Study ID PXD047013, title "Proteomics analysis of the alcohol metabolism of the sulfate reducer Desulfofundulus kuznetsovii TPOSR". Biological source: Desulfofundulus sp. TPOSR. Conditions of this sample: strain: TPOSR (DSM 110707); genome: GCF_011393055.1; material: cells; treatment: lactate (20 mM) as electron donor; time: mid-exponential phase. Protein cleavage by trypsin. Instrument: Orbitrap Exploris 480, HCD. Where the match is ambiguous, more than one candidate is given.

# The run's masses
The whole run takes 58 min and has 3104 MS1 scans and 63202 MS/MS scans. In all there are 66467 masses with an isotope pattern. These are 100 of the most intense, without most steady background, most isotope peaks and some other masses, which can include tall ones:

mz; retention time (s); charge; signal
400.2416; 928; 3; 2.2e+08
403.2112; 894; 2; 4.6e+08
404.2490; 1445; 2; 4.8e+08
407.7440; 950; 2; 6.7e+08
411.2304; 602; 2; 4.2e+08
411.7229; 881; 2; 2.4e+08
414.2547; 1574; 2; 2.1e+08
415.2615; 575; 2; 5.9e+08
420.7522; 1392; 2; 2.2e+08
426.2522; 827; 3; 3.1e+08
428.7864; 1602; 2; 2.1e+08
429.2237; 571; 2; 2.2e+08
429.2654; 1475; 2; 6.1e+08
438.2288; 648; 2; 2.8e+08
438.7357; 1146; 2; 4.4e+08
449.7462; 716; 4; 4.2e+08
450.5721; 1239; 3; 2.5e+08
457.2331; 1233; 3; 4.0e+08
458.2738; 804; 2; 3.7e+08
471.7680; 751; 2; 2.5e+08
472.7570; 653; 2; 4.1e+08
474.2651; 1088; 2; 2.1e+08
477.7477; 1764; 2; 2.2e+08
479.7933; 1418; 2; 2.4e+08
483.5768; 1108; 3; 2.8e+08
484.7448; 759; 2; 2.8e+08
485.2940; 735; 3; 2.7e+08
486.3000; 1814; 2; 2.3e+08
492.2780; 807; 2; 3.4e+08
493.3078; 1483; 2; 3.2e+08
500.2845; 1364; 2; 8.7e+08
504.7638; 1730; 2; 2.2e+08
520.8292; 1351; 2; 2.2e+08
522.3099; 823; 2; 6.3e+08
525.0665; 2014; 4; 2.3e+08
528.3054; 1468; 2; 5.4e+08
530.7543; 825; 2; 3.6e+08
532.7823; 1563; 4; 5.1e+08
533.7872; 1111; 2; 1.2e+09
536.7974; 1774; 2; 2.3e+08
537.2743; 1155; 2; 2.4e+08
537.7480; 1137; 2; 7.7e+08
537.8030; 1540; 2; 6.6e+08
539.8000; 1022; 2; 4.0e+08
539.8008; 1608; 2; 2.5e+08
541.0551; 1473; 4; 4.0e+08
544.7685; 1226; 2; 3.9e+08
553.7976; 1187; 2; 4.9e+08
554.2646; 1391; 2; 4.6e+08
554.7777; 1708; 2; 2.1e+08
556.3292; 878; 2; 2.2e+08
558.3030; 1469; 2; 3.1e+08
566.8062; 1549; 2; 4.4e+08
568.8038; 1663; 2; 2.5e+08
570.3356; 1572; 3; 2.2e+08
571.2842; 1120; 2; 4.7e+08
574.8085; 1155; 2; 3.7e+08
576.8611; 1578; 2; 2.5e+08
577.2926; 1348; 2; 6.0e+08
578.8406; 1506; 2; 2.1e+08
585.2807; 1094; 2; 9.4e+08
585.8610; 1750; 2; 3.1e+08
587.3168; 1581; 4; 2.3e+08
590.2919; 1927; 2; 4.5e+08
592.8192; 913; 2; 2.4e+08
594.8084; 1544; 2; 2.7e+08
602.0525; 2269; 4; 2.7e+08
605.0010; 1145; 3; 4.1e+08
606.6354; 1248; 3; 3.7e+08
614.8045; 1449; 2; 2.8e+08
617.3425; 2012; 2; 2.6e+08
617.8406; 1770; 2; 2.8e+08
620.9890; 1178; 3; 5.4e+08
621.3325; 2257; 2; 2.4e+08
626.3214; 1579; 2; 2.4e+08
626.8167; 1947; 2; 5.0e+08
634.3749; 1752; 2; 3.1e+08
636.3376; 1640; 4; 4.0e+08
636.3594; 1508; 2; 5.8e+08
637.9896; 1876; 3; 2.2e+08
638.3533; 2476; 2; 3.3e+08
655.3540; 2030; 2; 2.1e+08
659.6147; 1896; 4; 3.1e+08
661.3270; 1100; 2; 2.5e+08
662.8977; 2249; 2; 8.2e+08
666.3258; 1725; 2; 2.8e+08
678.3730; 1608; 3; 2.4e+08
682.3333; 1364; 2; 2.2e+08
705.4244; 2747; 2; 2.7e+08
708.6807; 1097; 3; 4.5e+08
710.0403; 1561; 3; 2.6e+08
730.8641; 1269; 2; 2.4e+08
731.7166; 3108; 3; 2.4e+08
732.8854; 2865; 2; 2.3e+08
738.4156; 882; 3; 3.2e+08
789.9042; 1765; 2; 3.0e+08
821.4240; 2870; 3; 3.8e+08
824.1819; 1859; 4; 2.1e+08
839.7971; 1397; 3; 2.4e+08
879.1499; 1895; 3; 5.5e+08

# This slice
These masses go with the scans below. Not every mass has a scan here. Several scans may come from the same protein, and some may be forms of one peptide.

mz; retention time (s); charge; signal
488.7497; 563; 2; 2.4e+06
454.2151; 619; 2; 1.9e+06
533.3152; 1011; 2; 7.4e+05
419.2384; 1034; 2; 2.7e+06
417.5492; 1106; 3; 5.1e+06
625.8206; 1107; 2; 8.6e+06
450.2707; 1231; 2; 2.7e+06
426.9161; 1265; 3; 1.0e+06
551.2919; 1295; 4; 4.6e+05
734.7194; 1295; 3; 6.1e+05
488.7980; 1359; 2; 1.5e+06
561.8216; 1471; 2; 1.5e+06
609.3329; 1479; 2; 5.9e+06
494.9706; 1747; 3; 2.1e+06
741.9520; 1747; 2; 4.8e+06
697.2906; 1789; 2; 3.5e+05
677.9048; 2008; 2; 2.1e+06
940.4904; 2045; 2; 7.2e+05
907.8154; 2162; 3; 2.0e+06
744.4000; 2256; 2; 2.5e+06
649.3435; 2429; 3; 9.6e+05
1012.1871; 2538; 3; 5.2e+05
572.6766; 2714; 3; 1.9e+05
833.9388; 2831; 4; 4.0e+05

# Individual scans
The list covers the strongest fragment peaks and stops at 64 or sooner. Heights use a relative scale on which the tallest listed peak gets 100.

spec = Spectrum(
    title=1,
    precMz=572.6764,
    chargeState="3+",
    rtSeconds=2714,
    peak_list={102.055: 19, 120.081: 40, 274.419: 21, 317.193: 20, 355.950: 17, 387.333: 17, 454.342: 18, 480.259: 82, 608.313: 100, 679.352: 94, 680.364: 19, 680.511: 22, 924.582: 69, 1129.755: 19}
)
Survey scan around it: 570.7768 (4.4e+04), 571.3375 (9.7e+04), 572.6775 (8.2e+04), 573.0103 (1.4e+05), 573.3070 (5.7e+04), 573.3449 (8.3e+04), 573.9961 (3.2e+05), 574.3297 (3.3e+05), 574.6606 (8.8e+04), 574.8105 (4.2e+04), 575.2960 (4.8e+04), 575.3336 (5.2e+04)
First choice: KVLILLDELAQYAAR
Estimated confidence: 0.99
Source protein: DUF7744 domain-containing protein (SAMN02745219_00714, A0A1M6CPV5, Desulfofundulus thermosubterraneus)
Identified fragments: 102.055 E immonium; 317.193 y3; 454.342 b4; 480.259 y4; 608.313 y5; 679.352 y6; 680.511 b6; 924.582 b8

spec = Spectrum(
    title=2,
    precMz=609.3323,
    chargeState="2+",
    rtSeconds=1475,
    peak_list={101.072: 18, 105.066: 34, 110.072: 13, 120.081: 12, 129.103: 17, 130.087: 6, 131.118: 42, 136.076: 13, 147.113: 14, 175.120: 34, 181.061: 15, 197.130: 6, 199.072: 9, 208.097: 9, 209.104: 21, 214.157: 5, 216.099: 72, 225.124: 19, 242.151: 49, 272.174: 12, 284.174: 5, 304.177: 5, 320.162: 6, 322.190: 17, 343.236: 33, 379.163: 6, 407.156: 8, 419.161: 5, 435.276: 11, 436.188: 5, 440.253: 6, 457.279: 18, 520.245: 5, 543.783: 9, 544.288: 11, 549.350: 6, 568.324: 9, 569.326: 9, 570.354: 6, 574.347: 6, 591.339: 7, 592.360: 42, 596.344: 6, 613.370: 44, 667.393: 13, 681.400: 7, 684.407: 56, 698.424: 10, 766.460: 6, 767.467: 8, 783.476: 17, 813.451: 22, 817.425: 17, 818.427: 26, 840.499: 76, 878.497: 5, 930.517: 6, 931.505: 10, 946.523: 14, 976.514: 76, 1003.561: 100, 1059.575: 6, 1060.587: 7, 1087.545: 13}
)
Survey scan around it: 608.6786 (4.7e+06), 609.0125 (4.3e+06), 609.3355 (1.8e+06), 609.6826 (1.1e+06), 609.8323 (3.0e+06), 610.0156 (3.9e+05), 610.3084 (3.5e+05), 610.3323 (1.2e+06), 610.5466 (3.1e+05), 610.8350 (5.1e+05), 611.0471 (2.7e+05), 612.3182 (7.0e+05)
First choice: LQYDQLNPVK
Estimated confidence: 0.99
Source protein: PmbA protein (SAMN02745219_01742, A0A1M6GI57, Desulfofundulus thermosubterraneus)
Identified fragments: 101.072 Q immonium; 129.103 y1-H2O; 130.087 y1-NH3; 136.076 Y immonium; 147.113 y1; 214.157 a2; 225.124 b2-NH3; 242.151 b2; 343.236 y3; 407.156 internal QYD; 440.253 y4-NH3; 457.279 y4; 520.245 b4; 543.783 y9-H2O++; 544.288 y9-H2O++ M+1; 681.400 y6-NH3; 698.424 y6; 813.451 y7; 976.514 y8; 1087.545 y9-NH3
Likely also present: ASLRYPEIQVVAVNHK, charge 3, m/z 608.68; its peaks: 284.174 y2; 568.324 y5; 667.393 y6; 766.460 y7; 817.425 b7

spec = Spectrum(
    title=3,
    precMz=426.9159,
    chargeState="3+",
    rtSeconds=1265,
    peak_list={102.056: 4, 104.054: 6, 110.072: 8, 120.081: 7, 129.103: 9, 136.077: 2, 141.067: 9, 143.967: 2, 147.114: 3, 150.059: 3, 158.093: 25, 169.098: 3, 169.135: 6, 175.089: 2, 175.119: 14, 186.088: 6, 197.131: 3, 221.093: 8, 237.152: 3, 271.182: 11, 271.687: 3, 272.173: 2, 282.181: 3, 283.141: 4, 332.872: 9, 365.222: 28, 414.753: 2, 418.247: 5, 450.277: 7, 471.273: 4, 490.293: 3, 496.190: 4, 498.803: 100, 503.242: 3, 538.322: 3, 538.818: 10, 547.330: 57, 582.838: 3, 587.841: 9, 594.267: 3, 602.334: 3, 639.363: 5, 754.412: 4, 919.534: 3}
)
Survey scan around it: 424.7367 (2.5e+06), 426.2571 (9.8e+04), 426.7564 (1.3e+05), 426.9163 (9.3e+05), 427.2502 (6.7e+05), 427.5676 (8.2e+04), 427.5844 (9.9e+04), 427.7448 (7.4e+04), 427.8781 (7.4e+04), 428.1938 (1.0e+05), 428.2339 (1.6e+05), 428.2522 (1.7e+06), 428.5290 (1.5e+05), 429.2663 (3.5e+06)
First choice: NAPPALLEAARR
Estimated confidence: 0.99
Source protein: Pimeloyl-ACP methyl ester carboxylesterase (SAMN02745219_00895, A0A1M6DFB6, Desulfofundulus thermosubterraneus)
Identified fragments: 102.056 E immonium; 158.093 a2; 169.098 internal AP; 175.119 y1; 186.088 b2; 237.152 y4++; 282.181 internal PAL; 283.141 b3; 332.872 y9+++; 365.222 y10+++; 414.753 y7++; 450.277 y8++; 490.293 y9-NH3++; 498.803 y9++; 538.322 y10-H2O++; 538.818 y10-NH3++; 547.330 y10++; 602.334 y5

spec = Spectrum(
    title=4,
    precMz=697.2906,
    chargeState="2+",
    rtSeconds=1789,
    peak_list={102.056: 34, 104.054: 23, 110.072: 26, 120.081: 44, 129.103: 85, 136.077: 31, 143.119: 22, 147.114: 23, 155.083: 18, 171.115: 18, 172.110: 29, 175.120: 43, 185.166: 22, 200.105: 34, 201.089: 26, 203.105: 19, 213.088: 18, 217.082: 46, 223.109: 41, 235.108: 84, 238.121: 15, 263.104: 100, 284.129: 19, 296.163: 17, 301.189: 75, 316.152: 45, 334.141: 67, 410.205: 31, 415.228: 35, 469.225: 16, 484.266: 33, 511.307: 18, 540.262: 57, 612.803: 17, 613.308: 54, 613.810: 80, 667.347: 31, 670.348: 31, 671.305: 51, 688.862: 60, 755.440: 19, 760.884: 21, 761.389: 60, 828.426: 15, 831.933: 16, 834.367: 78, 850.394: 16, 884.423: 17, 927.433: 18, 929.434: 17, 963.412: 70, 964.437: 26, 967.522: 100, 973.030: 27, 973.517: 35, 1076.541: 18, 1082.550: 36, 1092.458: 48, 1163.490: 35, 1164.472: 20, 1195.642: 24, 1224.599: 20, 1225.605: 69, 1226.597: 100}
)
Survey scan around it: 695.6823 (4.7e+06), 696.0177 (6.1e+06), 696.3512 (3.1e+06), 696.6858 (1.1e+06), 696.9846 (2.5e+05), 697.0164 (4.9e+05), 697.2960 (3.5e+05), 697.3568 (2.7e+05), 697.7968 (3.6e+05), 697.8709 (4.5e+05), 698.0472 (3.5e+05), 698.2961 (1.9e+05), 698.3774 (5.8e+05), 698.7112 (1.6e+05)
First choice: ETAEEYMAMYR
Estimated confidence: 0.90
Source protein: DUF7744 domain-containing protein (SAMN02745219_00714, A0A1M6CPV5, Desulfofundulus thermosubterraneus)
Identified fragments: 102.056 a1; 104.054 M immonium; 136.077 Y immonium; 175.120 y1; 203.105 a2; 213.088 b2-H2O; 284.129 b3-H2O; 469.225 y3; 540.262 y4; 671.305 y5; 834.367 y6; 963.412 y7; 1092.458 y8; 1163.490 y9
Likely also present: QALDPDNLLNPGK, charge 2, m/z 697.87; its peaks: 147.114 y1; 200.105 b2; 301.189 y3; 755.440 y7; 967.522 y9; 1082.550 y10; 1195.642 y11

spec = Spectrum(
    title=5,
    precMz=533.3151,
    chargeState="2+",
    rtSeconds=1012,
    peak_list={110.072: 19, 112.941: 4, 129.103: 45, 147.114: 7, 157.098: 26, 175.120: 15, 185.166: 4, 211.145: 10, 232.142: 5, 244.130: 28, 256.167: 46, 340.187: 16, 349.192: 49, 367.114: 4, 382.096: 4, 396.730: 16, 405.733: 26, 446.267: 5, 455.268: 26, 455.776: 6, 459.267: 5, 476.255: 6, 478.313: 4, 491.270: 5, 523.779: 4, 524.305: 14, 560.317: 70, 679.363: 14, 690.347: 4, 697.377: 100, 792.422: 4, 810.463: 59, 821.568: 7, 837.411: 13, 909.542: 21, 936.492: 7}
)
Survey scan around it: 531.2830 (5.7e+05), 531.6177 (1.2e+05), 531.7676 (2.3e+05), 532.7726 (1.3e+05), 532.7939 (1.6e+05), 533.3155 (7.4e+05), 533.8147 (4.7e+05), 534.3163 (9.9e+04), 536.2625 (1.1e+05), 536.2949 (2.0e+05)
First choice: GVVLHTNLGR
Estimated confidence: 0.99
Source protein: L-seryl-tRNA(Sec) selenium transferase (selA, A0A1M6J5Z7, Desulfofundulus thermosubterraneus)
Identified fragments: 110.072 H immonium; 129.103 a2; 157.098 b2; 175.120 y1; 232.142 y2; 256.167 b3; 340.187 y6-H2O++; 349.192 y6++; 396.730 y7-H2O++; 405.733 y7++; 446.267 y8-H2O++; 455.268 y8++; 459.267 y4; 524.305 precursor-H2O++; 560.317 y5; 679.363 y6-H2O; 697.377 y6; 810.463 y7

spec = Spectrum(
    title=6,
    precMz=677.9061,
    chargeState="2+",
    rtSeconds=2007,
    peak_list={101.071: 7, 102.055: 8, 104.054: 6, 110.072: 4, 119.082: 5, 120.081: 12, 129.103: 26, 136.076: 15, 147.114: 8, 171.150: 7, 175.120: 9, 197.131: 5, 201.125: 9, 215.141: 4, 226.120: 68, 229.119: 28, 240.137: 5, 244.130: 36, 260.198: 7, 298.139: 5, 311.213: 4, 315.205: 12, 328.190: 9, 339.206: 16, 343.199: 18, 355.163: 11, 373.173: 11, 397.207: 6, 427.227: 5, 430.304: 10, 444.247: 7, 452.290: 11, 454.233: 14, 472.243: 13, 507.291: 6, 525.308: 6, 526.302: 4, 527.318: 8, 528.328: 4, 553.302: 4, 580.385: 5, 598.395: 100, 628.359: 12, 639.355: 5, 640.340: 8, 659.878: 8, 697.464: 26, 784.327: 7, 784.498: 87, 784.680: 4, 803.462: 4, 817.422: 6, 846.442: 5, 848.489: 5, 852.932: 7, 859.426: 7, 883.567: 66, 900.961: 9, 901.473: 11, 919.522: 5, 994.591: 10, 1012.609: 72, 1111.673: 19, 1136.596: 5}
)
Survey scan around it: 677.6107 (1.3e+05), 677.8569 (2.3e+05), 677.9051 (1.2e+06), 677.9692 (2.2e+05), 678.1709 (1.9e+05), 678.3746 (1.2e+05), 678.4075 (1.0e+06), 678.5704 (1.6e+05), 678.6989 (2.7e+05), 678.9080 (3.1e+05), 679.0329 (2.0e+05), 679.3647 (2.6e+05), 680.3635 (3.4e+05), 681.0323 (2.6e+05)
First choice: GSVVEVSVPAGLLK
Estimated confidence: 0.99
Source protein: Transcription elongation factor GreA (greA, A0A1M6JXJ7, Desulfofundulus thermosubterraneus)
Identified fragments: 102.055 E immonium; 129.103 y1-H2O; 147.114 y1; 197.131 internal VP; 201.125 internal VE-CO; 226.120 b3-H2O; 229.119 internal VE; 244.130 b3; 260.198 y2; 315.205 a4; 328.190 internal VVE; 339.206 internal PAGL; 343.199 b4; 430.304 y4; 444.247 a5; 452.290 internal PAGLL; 454.233 b5-H2O; 472.243 b5; 553.302 b6-H2O; 598.395 y6; 640.340 b7-H2O; 697.464 y7; 784.498 y8; 883.567 y9; 994.591 y10-H2O; 1012.609 y10; 1111.673 y11

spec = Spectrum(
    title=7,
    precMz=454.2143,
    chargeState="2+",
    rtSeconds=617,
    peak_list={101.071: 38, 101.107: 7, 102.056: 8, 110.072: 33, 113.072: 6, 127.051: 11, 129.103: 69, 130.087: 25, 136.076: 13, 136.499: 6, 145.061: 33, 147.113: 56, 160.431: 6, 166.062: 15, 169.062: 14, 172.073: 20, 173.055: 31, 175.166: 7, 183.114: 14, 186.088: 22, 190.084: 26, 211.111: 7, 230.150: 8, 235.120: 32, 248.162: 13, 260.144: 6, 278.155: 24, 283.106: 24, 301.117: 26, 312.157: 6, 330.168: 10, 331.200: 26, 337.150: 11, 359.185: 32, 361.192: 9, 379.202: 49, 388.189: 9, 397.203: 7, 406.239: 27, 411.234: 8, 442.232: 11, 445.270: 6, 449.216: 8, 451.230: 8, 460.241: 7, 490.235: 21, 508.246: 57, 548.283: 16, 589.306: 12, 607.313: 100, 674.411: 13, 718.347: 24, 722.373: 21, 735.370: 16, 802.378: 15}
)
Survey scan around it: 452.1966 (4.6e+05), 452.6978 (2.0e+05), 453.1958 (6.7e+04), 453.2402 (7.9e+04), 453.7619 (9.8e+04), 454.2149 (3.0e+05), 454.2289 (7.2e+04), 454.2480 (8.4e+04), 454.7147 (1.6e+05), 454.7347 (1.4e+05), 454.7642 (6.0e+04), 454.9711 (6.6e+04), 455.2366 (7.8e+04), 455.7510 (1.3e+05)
First choice: DGQVETMK
Estimated confidence: 0.99
Source protein: PmbA protein (SAMN02745219_01742, A0A1M6GI57, Desulfofundulus thermosubterraneus)
Identified fragments: 101.071 Q immonium; 101.107 K immonium; 102.056 E immonium; 129.103 y1-H2O; 130.087 y1-NH3; 145.061 a2; 147.113 y1; 173.055 b2; 186.088 internal GQ; 260.144 y2-H2O; 278.155 y2; 283.106 b3-H2O; 301.117 b3; 312.157 internal VET-H2O; 330.168 internal VET; 359.185 y6-H2O++; 361.192 y3-H2O; 379.202 y3; 388.189 y7-NH3++; 490.235 y4-H2O; 508.246 y4; 589.306 y5-H2O; 607.313 y5; 718.347 y6-NH3; 735.370 y6

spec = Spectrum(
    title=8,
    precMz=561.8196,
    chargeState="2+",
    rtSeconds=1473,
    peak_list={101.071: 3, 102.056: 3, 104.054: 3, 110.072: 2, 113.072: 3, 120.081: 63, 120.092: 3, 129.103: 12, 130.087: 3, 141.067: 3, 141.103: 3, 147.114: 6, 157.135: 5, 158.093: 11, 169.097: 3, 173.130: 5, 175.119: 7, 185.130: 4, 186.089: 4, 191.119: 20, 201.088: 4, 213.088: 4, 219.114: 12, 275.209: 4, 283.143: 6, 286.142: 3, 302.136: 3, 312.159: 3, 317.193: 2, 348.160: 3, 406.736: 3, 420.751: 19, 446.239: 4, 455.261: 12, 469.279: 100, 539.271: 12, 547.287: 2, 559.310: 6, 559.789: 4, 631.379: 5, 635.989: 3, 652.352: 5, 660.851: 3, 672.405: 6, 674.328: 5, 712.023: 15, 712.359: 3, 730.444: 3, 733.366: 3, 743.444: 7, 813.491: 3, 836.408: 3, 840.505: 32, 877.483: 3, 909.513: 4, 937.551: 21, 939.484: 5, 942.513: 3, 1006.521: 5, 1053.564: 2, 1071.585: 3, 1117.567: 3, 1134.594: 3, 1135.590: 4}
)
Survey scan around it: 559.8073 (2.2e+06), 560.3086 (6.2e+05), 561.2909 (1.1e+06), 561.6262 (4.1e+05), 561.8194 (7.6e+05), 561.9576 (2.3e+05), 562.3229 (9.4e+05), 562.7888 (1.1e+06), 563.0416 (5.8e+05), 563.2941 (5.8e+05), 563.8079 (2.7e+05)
Relative to scan 3, this peptide measures about 156.10 Da lighter. The peaks in common include scan 3's b2, b3 and y1. Moved by the same mass, divided by the ion's charge: scan 3's y5 to 446.239 (y4 here), y9++ to 420.751 (y8++ here), y10++ to 469.279 (y9++ here).
First choice: NAPPALLEAAR
Estimated confidence: 0.99
Source protein: Pimeloyl-ACP methyl ester carboxylesterase (SAMN02745219_00895, A0A1M6DFB6, Desulfofundulus thermosubterraneus)
Identified fragments: 102.056 E immonium; 141.103 internal AP-CO; 157.135 internal AL-CO; 158.093 a2; 169.097 internal AP; 175.119 y1; 185.130 internal AL; 186.089 b2; 201.088 internal EA; 283.143 b3; 317.193 y3; 420.751 y8++; 446.239 y4; 469.279 y9++; 547.287 b6-NH3; 559.310 y5; 672.405 y6; 743.444 y7; 840.505 y8; 877.483 b9; 937.551 y9

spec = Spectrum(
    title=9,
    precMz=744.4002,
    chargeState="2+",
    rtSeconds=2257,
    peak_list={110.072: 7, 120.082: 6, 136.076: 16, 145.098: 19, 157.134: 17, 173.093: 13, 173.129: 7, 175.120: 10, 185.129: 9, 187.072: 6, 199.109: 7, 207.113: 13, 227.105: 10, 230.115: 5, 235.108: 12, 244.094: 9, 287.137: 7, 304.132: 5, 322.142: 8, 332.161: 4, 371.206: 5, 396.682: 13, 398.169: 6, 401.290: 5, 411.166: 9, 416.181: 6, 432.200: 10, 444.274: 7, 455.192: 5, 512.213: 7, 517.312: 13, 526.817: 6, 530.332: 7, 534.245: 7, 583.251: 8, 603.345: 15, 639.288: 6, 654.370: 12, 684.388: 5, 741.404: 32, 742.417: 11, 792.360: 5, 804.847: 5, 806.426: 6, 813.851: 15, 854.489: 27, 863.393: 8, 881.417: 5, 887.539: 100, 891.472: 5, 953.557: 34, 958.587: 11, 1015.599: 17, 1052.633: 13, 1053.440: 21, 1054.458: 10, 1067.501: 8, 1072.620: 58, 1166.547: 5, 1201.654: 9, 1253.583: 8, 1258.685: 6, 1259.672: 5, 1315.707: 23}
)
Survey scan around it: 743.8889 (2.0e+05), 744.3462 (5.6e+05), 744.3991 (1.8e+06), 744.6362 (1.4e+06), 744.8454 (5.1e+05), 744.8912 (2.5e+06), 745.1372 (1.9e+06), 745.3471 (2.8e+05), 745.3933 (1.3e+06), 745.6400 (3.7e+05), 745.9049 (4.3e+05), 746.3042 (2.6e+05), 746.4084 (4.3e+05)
First choice: TAGGEGGAPFIELIR
Estimated confidence: 0.99
Source protein: DUF7744 domain-containing protein (SAMN02745219_00714, A0A1M6CPV5, Desulfofundulus thermosubterraneus)
Identified fragments: 120.082 F immonium; 145.098 a2; 173.093 b2; 175.120 y1; 187.072 internal GE; 230.115 b3; 244.094 internal GGE; 287.137 b4; 398.169 b5-H2O; 401.290 y3; 416.181 b5; 444.274 y7++; 455.192 b6-H2O; 512.213 b7-H2O; 530.332 y4; 583.251 b8-H2O; 887.539 y7; 1015.599 y9; 1072.620 y10; 1201.654 y11; 1258.685 y12; 1315.707 y13

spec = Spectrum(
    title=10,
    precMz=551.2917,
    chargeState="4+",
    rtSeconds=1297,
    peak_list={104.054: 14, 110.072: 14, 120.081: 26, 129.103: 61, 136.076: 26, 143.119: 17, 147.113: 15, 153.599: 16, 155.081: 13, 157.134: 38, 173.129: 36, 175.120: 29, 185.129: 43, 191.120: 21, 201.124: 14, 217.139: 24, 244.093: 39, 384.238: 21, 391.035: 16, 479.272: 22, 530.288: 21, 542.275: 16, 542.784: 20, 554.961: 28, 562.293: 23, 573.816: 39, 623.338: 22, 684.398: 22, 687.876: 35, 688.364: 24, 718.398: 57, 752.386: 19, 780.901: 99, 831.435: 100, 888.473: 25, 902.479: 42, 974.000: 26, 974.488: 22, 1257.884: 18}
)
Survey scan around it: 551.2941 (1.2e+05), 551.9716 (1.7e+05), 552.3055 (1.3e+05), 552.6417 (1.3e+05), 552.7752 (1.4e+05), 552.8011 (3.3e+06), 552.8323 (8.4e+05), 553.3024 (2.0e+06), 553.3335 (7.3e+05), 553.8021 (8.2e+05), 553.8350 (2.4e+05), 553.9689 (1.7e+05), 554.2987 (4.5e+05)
First choice: IAAGDLTGEEVSVKTRDEVGR
Estimated confidence: 0.90
Source protein: Methyl-accepting chemotaxis protein (SAMN02745219_02531, A0A1M6J6X3, Desulfofundulus thermosubterraneus)
Identified fragments: 157.134 a2; 175.120 y1; 185.129 b2; 244.093 internal AGD; 573.816 y10++; 623.338 y11++; 687.876 y12++; 752.386 y13++; 780.901 y14++; 831.435 y15++; 974.000 y18++

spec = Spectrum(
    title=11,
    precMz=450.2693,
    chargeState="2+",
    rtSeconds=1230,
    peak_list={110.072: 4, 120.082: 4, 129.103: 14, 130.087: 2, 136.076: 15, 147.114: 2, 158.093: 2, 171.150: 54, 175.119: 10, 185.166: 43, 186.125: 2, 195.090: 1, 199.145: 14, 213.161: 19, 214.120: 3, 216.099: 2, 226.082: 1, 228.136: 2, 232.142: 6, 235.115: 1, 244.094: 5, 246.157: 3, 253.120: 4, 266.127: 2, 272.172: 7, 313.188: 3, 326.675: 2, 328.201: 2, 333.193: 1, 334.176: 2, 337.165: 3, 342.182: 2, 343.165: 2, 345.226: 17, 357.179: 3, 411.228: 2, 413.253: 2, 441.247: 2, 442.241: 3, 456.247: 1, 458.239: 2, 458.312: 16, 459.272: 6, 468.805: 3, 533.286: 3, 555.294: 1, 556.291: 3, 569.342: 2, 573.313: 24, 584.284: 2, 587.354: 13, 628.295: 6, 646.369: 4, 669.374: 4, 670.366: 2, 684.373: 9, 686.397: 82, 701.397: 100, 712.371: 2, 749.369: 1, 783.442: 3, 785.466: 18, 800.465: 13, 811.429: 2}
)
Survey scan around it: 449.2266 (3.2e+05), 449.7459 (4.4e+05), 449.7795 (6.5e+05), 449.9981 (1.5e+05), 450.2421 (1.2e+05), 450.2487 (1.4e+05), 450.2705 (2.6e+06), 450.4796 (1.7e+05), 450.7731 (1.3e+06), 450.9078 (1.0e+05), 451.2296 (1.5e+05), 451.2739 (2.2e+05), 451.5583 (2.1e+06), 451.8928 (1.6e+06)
First choice: VVNEILGR
Estimated confidence: 0.99
Source protein: DUF7744 domain-containing protein (SAMN02745219_00714, A0A1M6CPV5, Desulfofundulus thermosubterraneus)
Identified fragments: 158.093 y1-NH3; 171.150 a2; 175.119 y1; 186.125 internal VN-CO; 199.145 b2; 214.120 internal VN; 216.099 internal NE-CO; 226.082 internal NE-H2O; 232.142 y2; 244.094 internal NE; 313.188 b3; 328.201 y3-NH3; 343.165 internal VNE; 345.226 y3; 357.179 internal NEI; 456.247 internal VNEI; 458.312 y4; 569.342 y5-H2O; 587.354 y5; 684.373 y6-NH3; 701.397 y6; 783.442 y7-NH3; 800.465 y7

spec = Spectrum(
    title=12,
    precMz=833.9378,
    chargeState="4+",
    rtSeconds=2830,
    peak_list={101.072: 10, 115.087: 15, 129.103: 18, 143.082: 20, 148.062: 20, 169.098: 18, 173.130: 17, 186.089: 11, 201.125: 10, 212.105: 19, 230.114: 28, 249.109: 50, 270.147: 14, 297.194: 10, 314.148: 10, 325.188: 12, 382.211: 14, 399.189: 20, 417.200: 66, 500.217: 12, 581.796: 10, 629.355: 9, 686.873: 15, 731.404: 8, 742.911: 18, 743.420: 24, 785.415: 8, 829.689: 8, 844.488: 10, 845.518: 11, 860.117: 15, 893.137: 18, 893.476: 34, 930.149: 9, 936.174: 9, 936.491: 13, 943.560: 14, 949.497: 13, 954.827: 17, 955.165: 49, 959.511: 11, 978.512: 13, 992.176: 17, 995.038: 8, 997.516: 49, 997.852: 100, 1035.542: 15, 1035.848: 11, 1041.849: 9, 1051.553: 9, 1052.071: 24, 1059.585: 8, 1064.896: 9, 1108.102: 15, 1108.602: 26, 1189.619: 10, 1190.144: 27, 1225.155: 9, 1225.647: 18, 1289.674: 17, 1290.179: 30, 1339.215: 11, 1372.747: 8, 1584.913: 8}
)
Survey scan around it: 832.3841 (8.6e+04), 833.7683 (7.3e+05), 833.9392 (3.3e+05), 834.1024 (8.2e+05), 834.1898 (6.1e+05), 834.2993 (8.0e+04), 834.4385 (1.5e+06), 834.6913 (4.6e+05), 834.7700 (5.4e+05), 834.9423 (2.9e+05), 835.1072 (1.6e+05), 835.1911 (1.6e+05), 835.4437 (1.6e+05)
First choice: AASLGAGQVEAYLNAGKELVVEVRDGQVETMK
Estimated confidence: 0.90
Source protein: PmbA protein (SAMN02745219_01742, A0A1M6GI57, Desulfofundulus thermosubterraneus)
Identified fragments: 101.072 Q immonium; 115.087 a2; 129.103 y1-H2O; 143.082 b2; 186.089 internal GAG; 212.105 b3-H2O; 230.114 b3; 314.148 internal GAGQ; 325.188 b4-H2O; 382.211 b5-H2O; 581.796 y10++; 829.689 precursor-NH3++++; 860.117 y23+++; 893.137 y24+++; 893.476 y24+++ M+1; 954.827 y26+++; 955.165 y26+++ M+1; 978.512 y27+++; 997.516 y28+++; 997.852 y28+++ M+1; 1051.553 y19++; 1108.102 y20++; 1108.602 y20++ M+1; 1189.619 y21++; 1225.155 y22++; 1225.647 y22++ M+1; 1289.674 y23++; 1290.179 y23++ M+1; 1339.215 y24++

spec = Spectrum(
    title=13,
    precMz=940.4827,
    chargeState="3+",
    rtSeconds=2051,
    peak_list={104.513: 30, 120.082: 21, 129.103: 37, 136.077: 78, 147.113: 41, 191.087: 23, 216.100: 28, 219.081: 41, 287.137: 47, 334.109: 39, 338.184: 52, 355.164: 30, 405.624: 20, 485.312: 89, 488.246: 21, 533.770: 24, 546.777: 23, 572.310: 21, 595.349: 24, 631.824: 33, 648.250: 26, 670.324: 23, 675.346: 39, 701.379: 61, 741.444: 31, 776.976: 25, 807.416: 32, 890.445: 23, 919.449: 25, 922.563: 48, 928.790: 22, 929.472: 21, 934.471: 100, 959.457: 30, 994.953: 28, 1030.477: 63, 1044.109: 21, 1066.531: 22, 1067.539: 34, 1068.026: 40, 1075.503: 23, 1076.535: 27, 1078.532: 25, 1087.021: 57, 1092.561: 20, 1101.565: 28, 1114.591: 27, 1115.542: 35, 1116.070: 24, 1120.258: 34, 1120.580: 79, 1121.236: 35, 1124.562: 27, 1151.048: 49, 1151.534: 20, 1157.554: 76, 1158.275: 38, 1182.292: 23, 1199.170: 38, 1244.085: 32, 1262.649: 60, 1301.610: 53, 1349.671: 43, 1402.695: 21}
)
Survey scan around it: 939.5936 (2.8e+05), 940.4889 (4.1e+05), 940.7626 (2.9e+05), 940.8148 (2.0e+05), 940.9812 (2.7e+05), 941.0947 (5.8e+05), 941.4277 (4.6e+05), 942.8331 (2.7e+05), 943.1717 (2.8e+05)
First choice: unidentified

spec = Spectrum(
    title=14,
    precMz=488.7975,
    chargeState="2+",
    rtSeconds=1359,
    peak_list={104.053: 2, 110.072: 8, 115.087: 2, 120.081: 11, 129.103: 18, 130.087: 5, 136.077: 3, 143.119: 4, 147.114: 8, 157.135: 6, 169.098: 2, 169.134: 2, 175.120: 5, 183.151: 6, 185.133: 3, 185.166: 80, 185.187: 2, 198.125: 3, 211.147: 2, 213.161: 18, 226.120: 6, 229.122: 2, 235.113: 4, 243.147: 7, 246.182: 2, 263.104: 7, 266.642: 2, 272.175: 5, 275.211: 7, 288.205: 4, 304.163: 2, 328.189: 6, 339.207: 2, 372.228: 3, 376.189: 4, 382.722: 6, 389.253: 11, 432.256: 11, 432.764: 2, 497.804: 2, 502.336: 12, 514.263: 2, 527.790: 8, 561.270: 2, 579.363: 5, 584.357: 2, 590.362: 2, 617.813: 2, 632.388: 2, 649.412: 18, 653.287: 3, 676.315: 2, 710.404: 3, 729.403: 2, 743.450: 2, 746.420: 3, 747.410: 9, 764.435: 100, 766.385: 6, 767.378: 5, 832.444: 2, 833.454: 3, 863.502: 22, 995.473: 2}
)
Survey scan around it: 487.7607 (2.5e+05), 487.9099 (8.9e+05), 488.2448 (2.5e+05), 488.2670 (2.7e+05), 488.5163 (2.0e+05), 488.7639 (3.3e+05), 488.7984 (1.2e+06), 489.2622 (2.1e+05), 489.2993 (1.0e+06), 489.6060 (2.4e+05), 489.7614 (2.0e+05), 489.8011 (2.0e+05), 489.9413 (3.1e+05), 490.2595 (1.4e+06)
First choice: LVDFLNKK
Estimated confidence: 0.99
Source protein: DUF7744 domain-containing protein (SAMN02745219_00714, A0A1M6CPV5, Desulfofundulus thermosubterraneus)
Identified fragments: 120.081 F immonium; 129.103 y1-H2O; 130.087 y1-NH3; 147.114 y1; 185.166 a2; 213.161 b2; 243.147 internal NK; 263.104 internal DF; 275.211 y2; 328.189 b3; 372.228 y3-NH3; 376.189 internal DFL; 382.722 y6++; 389.253 y3; 432.256 y7++; 502.336 y4; 649.412 y5; 746.420 y6-H2O; 747.410 y6-NH3; 764.435 y6; 863.502 y7

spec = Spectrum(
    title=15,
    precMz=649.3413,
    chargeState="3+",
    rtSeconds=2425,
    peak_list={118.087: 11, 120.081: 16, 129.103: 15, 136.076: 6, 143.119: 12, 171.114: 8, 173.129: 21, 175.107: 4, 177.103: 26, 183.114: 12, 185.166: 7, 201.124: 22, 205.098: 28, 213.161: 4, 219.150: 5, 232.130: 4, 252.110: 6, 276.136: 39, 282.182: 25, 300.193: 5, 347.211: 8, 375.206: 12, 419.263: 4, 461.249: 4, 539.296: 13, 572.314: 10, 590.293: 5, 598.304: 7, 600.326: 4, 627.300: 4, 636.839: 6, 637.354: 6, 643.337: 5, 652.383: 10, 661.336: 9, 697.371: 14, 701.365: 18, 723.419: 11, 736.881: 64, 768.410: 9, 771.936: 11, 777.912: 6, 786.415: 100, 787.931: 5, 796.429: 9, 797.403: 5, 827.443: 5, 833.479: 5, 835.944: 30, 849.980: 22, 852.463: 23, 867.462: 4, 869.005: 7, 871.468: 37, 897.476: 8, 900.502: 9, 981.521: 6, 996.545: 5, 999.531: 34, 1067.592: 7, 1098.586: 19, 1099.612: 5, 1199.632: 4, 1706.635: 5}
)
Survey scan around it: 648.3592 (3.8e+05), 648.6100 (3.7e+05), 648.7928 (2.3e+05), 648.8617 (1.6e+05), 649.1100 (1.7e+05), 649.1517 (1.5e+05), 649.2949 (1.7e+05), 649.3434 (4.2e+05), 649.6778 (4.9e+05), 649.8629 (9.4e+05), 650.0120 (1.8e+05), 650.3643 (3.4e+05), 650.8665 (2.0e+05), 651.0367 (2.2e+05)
First choice: GFAVVAEEVRNLAEQSAR
Estimated confidence: 0.90
Source protein: Methyl-accepting chemotaxis protein (SAMN02745219_02531, A0A1M6J6X3, Desulfofundulus thermosubterraneus)
Identified fragments: 120.081 F immonium; 143.119 internal AV-CO; 171.114 internal AV; 177.103 a2; 205.098 b2; 276.136 b3; 347.211 a4; 375.206 b4; 461.249 y4; 572.314 y10++; 590.293 y5; 636.839 y11++; 643.337 precursor-H2O+++; 661.336 y6; 701.365 y12++; 736.881 y13++; 786.415 y14++; 827.443 y15-NH3++; 835.944 y15++; 871.468 y16++

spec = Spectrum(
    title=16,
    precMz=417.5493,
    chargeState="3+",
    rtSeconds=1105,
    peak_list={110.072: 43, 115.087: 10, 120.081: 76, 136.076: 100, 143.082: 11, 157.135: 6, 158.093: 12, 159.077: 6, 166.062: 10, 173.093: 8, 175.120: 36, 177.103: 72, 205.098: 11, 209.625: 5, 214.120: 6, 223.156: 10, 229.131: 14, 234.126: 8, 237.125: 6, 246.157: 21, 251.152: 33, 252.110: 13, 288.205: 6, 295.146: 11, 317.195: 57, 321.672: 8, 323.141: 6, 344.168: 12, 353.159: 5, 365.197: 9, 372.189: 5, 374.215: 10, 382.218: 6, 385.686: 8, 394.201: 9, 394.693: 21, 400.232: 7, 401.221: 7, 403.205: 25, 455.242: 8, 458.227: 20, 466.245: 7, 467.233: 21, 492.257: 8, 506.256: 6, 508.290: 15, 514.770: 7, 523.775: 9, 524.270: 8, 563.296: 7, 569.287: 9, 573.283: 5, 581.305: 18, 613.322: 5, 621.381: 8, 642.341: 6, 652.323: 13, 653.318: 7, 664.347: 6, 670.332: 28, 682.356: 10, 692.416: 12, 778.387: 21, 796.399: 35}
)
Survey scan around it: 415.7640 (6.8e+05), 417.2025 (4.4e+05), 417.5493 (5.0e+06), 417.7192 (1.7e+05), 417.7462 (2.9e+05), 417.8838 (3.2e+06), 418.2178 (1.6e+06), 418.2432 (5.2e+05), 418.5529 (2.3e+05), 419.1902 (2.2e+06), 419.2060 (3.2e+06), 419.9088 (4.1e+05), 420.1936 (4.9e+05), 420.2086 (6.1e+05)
First choice: GFLHNTYTAAR
Estimated confidence: 0.99
Source protein: PmbA protein (SAMN02745219_01742, A0A1M6GI57, Desulfofundulus thermosubterraneus)
Identified fragments: 110.072 H immonium; 115.087 internal AA-CO; 120.081 F immonium; 136.076 Y immonium; 143.082 internal AA; 158.093 y1-NH3; 173.093 internal TA; 175.120 y1; 177.103 a2; 205.098 b2; 209.625 y4++; 223.156 internal LH-CO; 229.131 y2-NH3; 246.157 y2; 251.152 internal LH; 252.110 internal HN; 317.195 y3; 353.159 internal HNT; 365.197 internal LHN; 400.232 y4-H2O; 455.242 b4; 458.227 y8-H2O++; 466.245 internal LHNT; 467.233 y8++; 514.770 y9-H2O++; 523.775 y9++; 563.296 y5-H2O; 569.287 b5; 581.305 y5; 642.341 a6; 652.323 b6-H2O; 664.347 y6-H2O; 670.332 b6; 682.356 y6; 778.387 y7-H2O; 796.399 y7

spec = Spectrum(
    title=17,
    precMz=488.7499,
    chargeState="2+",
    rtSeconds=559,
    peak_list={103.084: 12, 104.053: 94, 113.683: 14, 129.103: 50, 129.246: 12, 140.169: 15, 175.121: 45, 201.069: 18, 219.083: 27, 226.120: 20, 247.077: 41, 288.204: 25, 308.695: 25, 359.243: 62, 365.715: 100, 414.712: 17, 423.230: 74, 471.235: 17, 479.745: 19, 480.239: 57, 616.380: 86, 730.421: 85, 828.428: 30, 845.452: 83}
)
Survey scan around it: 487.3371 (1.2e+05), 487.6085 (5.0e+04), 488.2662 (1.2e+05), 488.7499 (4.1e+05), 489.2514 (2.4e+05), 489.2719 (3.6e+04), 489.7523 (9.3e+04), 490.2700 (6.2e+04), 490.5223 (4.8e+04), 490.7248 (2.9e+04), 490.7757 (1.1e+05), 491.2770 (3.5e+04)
First choice: MDNKEALR
Estimated confidence: 0.99
Source protein: L-seryl-tRNA(Sec) selenium transferase (selA, A0A1M6J5Z7, Desulfofundulus thermosubterraneus)
Identified fragments: 104.053 M immonium; 175.121 y1; 219.083 a2; 247.077 b2; 288.204 y2; 308.695 y5++; 359.243 y3; 365.715 y6++; 414.712 y7-NH3++; 423.230 y7++; 479.745 precursor-H2O++; 480.239 precursor-NH3++; 616.380 y5; 730.421 y6; 828.428 y7-NH3; 845.452 y7

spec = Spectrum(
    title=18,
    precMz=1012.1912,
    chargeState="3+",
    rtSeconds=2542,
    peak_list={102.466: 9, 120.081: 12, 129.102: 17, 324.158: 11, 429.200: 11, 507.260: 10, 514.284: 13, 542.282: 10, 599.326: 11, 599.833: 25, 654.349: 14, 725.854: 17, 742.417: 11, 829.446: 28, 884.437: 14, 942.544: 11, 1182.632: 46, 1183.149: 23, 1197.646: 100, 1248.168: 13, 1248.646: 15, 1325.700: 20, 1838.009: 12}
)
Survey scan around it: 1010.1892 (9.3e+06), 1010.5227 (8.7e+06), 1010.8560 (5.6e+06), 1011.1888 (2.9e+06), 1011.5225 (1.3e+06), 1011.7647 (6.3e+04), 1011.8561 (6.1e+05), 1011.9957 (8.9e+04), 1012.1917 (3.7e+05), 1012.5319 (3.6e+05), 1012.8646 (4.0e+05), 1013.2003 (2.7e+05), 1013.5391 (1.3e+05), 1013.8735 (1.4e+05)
First choice: GSFKSPPEVGTTNFFIQPGTISPEDLIR
Estimated confidence: 0.60
Source protein: PmbA protein (SAMN02745219_01742, A0A1M6GI57, Desulfofundulus thermosubterraneus), if the peptide is right
Identified fragments: 120.081 F immonium; 324.158 internal PPE; 507.260 b5; 542.282 y10-NH3++; 599.326 y11++; 654.349 y12-H2O++; 742.417 y6; 829.446 y7; 942.544 y8; 1197.646 y11; 1325.700 y12

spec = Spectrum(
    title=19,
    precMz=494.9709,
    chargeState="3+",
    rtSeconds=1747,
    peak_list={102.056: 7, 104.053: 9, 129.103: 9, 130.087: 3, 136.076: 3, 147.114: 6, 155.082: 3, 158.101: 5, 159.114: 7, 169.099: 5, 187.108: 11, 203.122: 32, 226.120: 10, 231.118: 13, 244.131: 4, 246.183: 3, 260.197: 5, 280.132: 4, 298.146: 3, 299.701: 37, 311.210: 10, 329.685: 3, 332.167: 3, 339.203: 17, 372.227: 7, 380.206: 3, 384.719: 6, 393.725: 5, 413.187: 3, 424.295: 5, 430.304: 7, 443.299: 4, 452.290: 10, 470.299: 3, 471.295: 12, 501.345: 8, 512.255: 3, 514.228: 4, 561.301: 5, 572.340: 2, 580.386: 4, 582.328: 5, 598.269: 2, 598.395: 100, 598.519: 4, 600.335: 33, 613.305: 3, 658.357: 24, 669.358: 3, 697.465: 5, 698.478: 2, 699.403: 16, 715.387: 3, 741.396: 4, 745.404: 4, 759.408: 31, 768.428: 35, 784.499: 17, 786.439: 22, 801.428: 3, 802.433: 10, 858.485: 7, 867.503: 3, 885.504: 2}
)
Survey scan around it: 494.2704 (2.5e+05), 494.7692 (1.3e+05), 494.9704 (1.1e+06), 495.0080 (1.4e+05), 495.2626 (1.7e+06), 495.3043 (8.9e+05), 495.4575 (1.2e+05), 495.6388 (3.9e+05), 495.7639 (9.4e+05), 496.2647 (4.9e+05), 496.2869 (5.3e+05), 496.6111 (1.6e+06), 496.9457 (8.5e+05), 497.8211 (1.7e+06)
Relative to scan 6, the neutral mass is about 128.09 Da heavier. Shared peaks include that scan's y1, y2, y4, y6, y7 and y8. Shifted by that mass: that scan's b3 to 372.227 (b4 here), b4 to 471.295 (b5 here), b5 to 600.335 (b6 here).
First choice: KGSVVEVSVPAGLLK
Estimated confidence: 0.99
Source protein: Transcription elongation factor GreA (greA, A0A1M6JXJ7, Desulfofundulus thermosubterraneus)
Identified fragments: 102.056 E immonium; 129.103 y1-H2O; 130.087 y1-NH3; 147.114 y1; 159.114 internal SV-CO; 169.099 b2-NH3; 187.108 internal SV; 226.120 internal PAG; 244.131 internal GSV; 260.197 y2; 299.701 y6++; 339.203 internal PAGL; 372.227 b4; 384.719 b8-H2O++; 393.725 b8++; 430.304 y4; 443.299 a5; 452.290 internal PAGLL; 471.295 b5; 501.345 y5; 572.340 a6; 582.328 b6-H2O; 598.395 y6; 600.335 b6; 697.465 y7; 699.403 b7; 768.428 b8-H2O; 784.499 y8; 786.439 b8; 867.503 b9-H2O; 885.504 b9

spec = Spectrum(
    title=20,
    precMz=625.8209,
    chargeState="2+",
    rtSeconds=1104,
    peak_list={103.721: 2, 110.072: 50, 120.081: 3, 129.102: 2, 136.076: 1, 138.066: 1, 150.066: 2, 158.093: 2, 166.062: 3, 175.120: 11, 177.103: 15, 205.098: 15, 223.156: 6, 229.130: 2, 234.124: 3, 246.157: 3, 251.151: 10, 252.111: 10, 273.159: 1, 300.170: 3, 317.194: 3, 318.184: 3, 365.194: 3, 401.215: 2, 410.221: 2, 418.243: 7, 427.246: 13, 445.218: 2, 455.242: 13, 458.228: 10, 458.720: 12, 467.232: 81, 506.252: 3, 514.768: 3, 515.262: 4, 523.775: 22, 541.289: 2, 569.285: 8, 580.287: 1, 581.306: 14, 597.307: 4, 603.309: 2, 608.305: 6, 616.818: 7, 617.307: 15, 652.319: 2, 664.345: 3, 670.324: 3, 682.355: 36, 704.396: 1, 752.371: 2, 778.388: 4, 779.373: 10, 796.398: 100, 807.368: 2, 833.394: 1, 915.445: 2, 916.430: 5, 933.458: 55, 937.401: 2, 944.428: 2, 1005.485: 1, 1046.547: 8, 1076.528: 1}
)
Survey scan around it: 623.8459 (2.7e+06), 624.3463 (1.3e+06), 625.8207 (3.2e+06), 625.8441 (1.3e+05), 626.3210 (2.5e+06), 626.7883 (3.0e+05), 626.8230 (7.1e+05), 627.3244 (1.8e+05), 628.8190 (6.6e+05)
Same neutral mass as scan 16, at another charge and at about the same time. The peaks in common include that scan's y1, y2, y3, y5, y6, y7, y8++ and y9++.
First choice: GFLHNTYTAAR
Estimated confidence: 0.99
Source protein: PmbA protein (SAMN02745219_01742, A0A1M6GI57, Desulfofundulus thermosubterraneus)
Identified fragments: 110.072 H immonium; 120.081 F immonium; 136.076 Y immonium; 158.093 y1-NH3; 175.120 y1; 177.103 a2; 205.098 b2; 223.156 internal LH-CO; 229.130 y2-NH3; 246.157 y2; 251.151 internal LH; 252.111 internal HN; 300.170 b3-H2O; 317.194 y3; 318.184 b3; 365.194 internal LHN; 401.215 y4-NH3; 418.243 y4; 427.246 a4; 455.242 b4; 458.228 y8-H2O++; 458.720 b8-H2O++; 467.232 y8++; 514.768 y9-H2O++; 515.262 y9-NH3++; 523.775 y9++; 541.289 a5; 569.285 b5; 581.306 y5; 597.307 y10++; 616.818 precursor-H2O++; 617.307 precursor-NH3++; 652.319 b6-H2O; 664.345 y6-H2O; 682.355 y6; 778.388 y7-H2O; 779.373 y7-NH3; 796.398 y7; 833.394 b7; 915.445 y8-H2O; 916.430 b8-H2O; 933.458 y8; 1005.485 b9; 1046.547 y9; 1076.528 b10

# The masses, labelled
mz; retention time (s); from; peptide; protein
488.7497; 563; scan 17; MDNKEALR; selA
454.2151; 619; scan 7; DGQVETMK; PmbA protein (A0A1M6GI57)
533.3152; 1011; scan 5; GVVLHTNLGR; selA
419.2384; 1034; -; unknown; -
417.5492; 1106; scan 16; GFLHNTYTAAR; PmbA protein (A0A1M6GI57)
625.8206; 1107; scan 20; GFLHNTYTAAR; PmbA protein (A0A1M6GI57)
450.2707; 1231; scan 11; VVNEILGR; DUF7744 domain-containing protein (A0A1M6CPV5)
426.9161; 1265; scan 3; NAPPALLEAARR; Pimeloyl-ACP methyl ester carboxylesterase (A0A1M6DFB6)
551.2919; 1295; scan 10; IAAGDLTGEEVSVKTRDEVGR; Methyl-accepting chemotaxis protein (A0A1M6J6X3)
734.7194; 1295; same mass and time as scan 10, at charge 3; IAAGDLTGEEVSVKTRDEVGR; Methyl-accepting chemotaxis protein (A0A1M6J6X3)
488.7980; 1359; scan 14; LVDFLNKK; DUF7744 domain-containing protein (A0A1M6CPV5)
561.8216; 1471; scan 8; NAPPALLEAAR; Pimeloyl-ACP methyl ester carboxylesterase (A0A1M6DFB6)
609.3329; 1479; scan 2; LQYDQLNPVK; PmbA protein (A0A1M6GI57)
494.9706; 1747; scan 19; KGSVVEVSVPAGLLK; greA
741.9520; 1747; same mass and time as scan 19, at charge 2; KGSVVEVSVPAGLLK; greA
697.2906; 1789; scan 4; ETAEEYMAMYR; DUF7744 domain-containing protein (A0A1M6CPV5)
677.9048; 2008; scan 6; GSVVEVSVPAGLLK; greA
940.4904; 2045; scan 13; unknown; -
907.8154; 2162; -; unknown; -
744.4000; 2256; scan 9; TAGGEGGAPFIELIR; DUF7744 domain-containing protein (A0A1M6CPV5)
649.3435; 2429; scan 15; GFAVVAEEVRNLAEQSAR; Methyl-accepting chemotaxis protein (A0A1M6J6X3)
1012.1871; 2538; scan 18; GSFKSPPEVGTTNFFIQPGTISPEDLIR (uncertain); PmbA protein (A0A1M6GI57), if the peptide is right
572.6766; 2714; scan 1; KVLILLDELAQYAAR; DUF7744 domain-containing protein (A0A1M6CPV5)
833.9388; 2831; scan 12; AASLGAGQVEAYLNAGKELVVEVRDGQVETMK; PmbA protein (A0A1M6GI57)

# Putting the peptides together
- Scans 1, 4, 9, 11 and 14: 5 peptides of DUF7744 domain-containing protein (SAMN02745219_00714, A0A1M6CPV5, Desulfofundulus thermosubterraneus). These scans cover residues 195-209, 324-334, 363-370, 416-423 and 731-745 of its 1073 residues.
- Scans 2, 7, 12, 16 and 20: 4 peptides of PmbA protein (SAMN02745219_01742, A0A1M6GI57, Desulfofundulus thermosubterraneus). These scans cover residues 15-46, 197-206 and 311-321 of its 446 residues. Scan 18 may belong here too.
- Scans 3 and 8: 2 peptides of Pimeloyl-ACP methyl ester carboxylesterase (SAMN02745219_00895, A0A1M6DFB6, Desulfofundulus thermosubterraneus). These scans cover residues 153-164 of its 267 residues.
- Scans 5 and 17: 2 peptides of L-seryl-tRNA(Sec) selenium transferase (selA, A0A1M6J5Z7, Desulfofundulus thermosubterraneus). These scans cover residues 1-8 and 91-100 of its 475 residues.
- Scans 6 and 19: 2 peptides of Transcription elongation factor GreA (greA, A0A1M6JXJ7, Desulfofundulus thermosubterraneus). These scans cover residues 136-150 of its 157 residues.
- Scans 10 and 15: 2 peptides of Methyl-accepting chemotaxis protein (SAMN02745219_02531, A0A1M6J6X3, Desulfofundulus thermosubterraneus). These scans cover residues 34-54 and 205-222 of its 334 residues.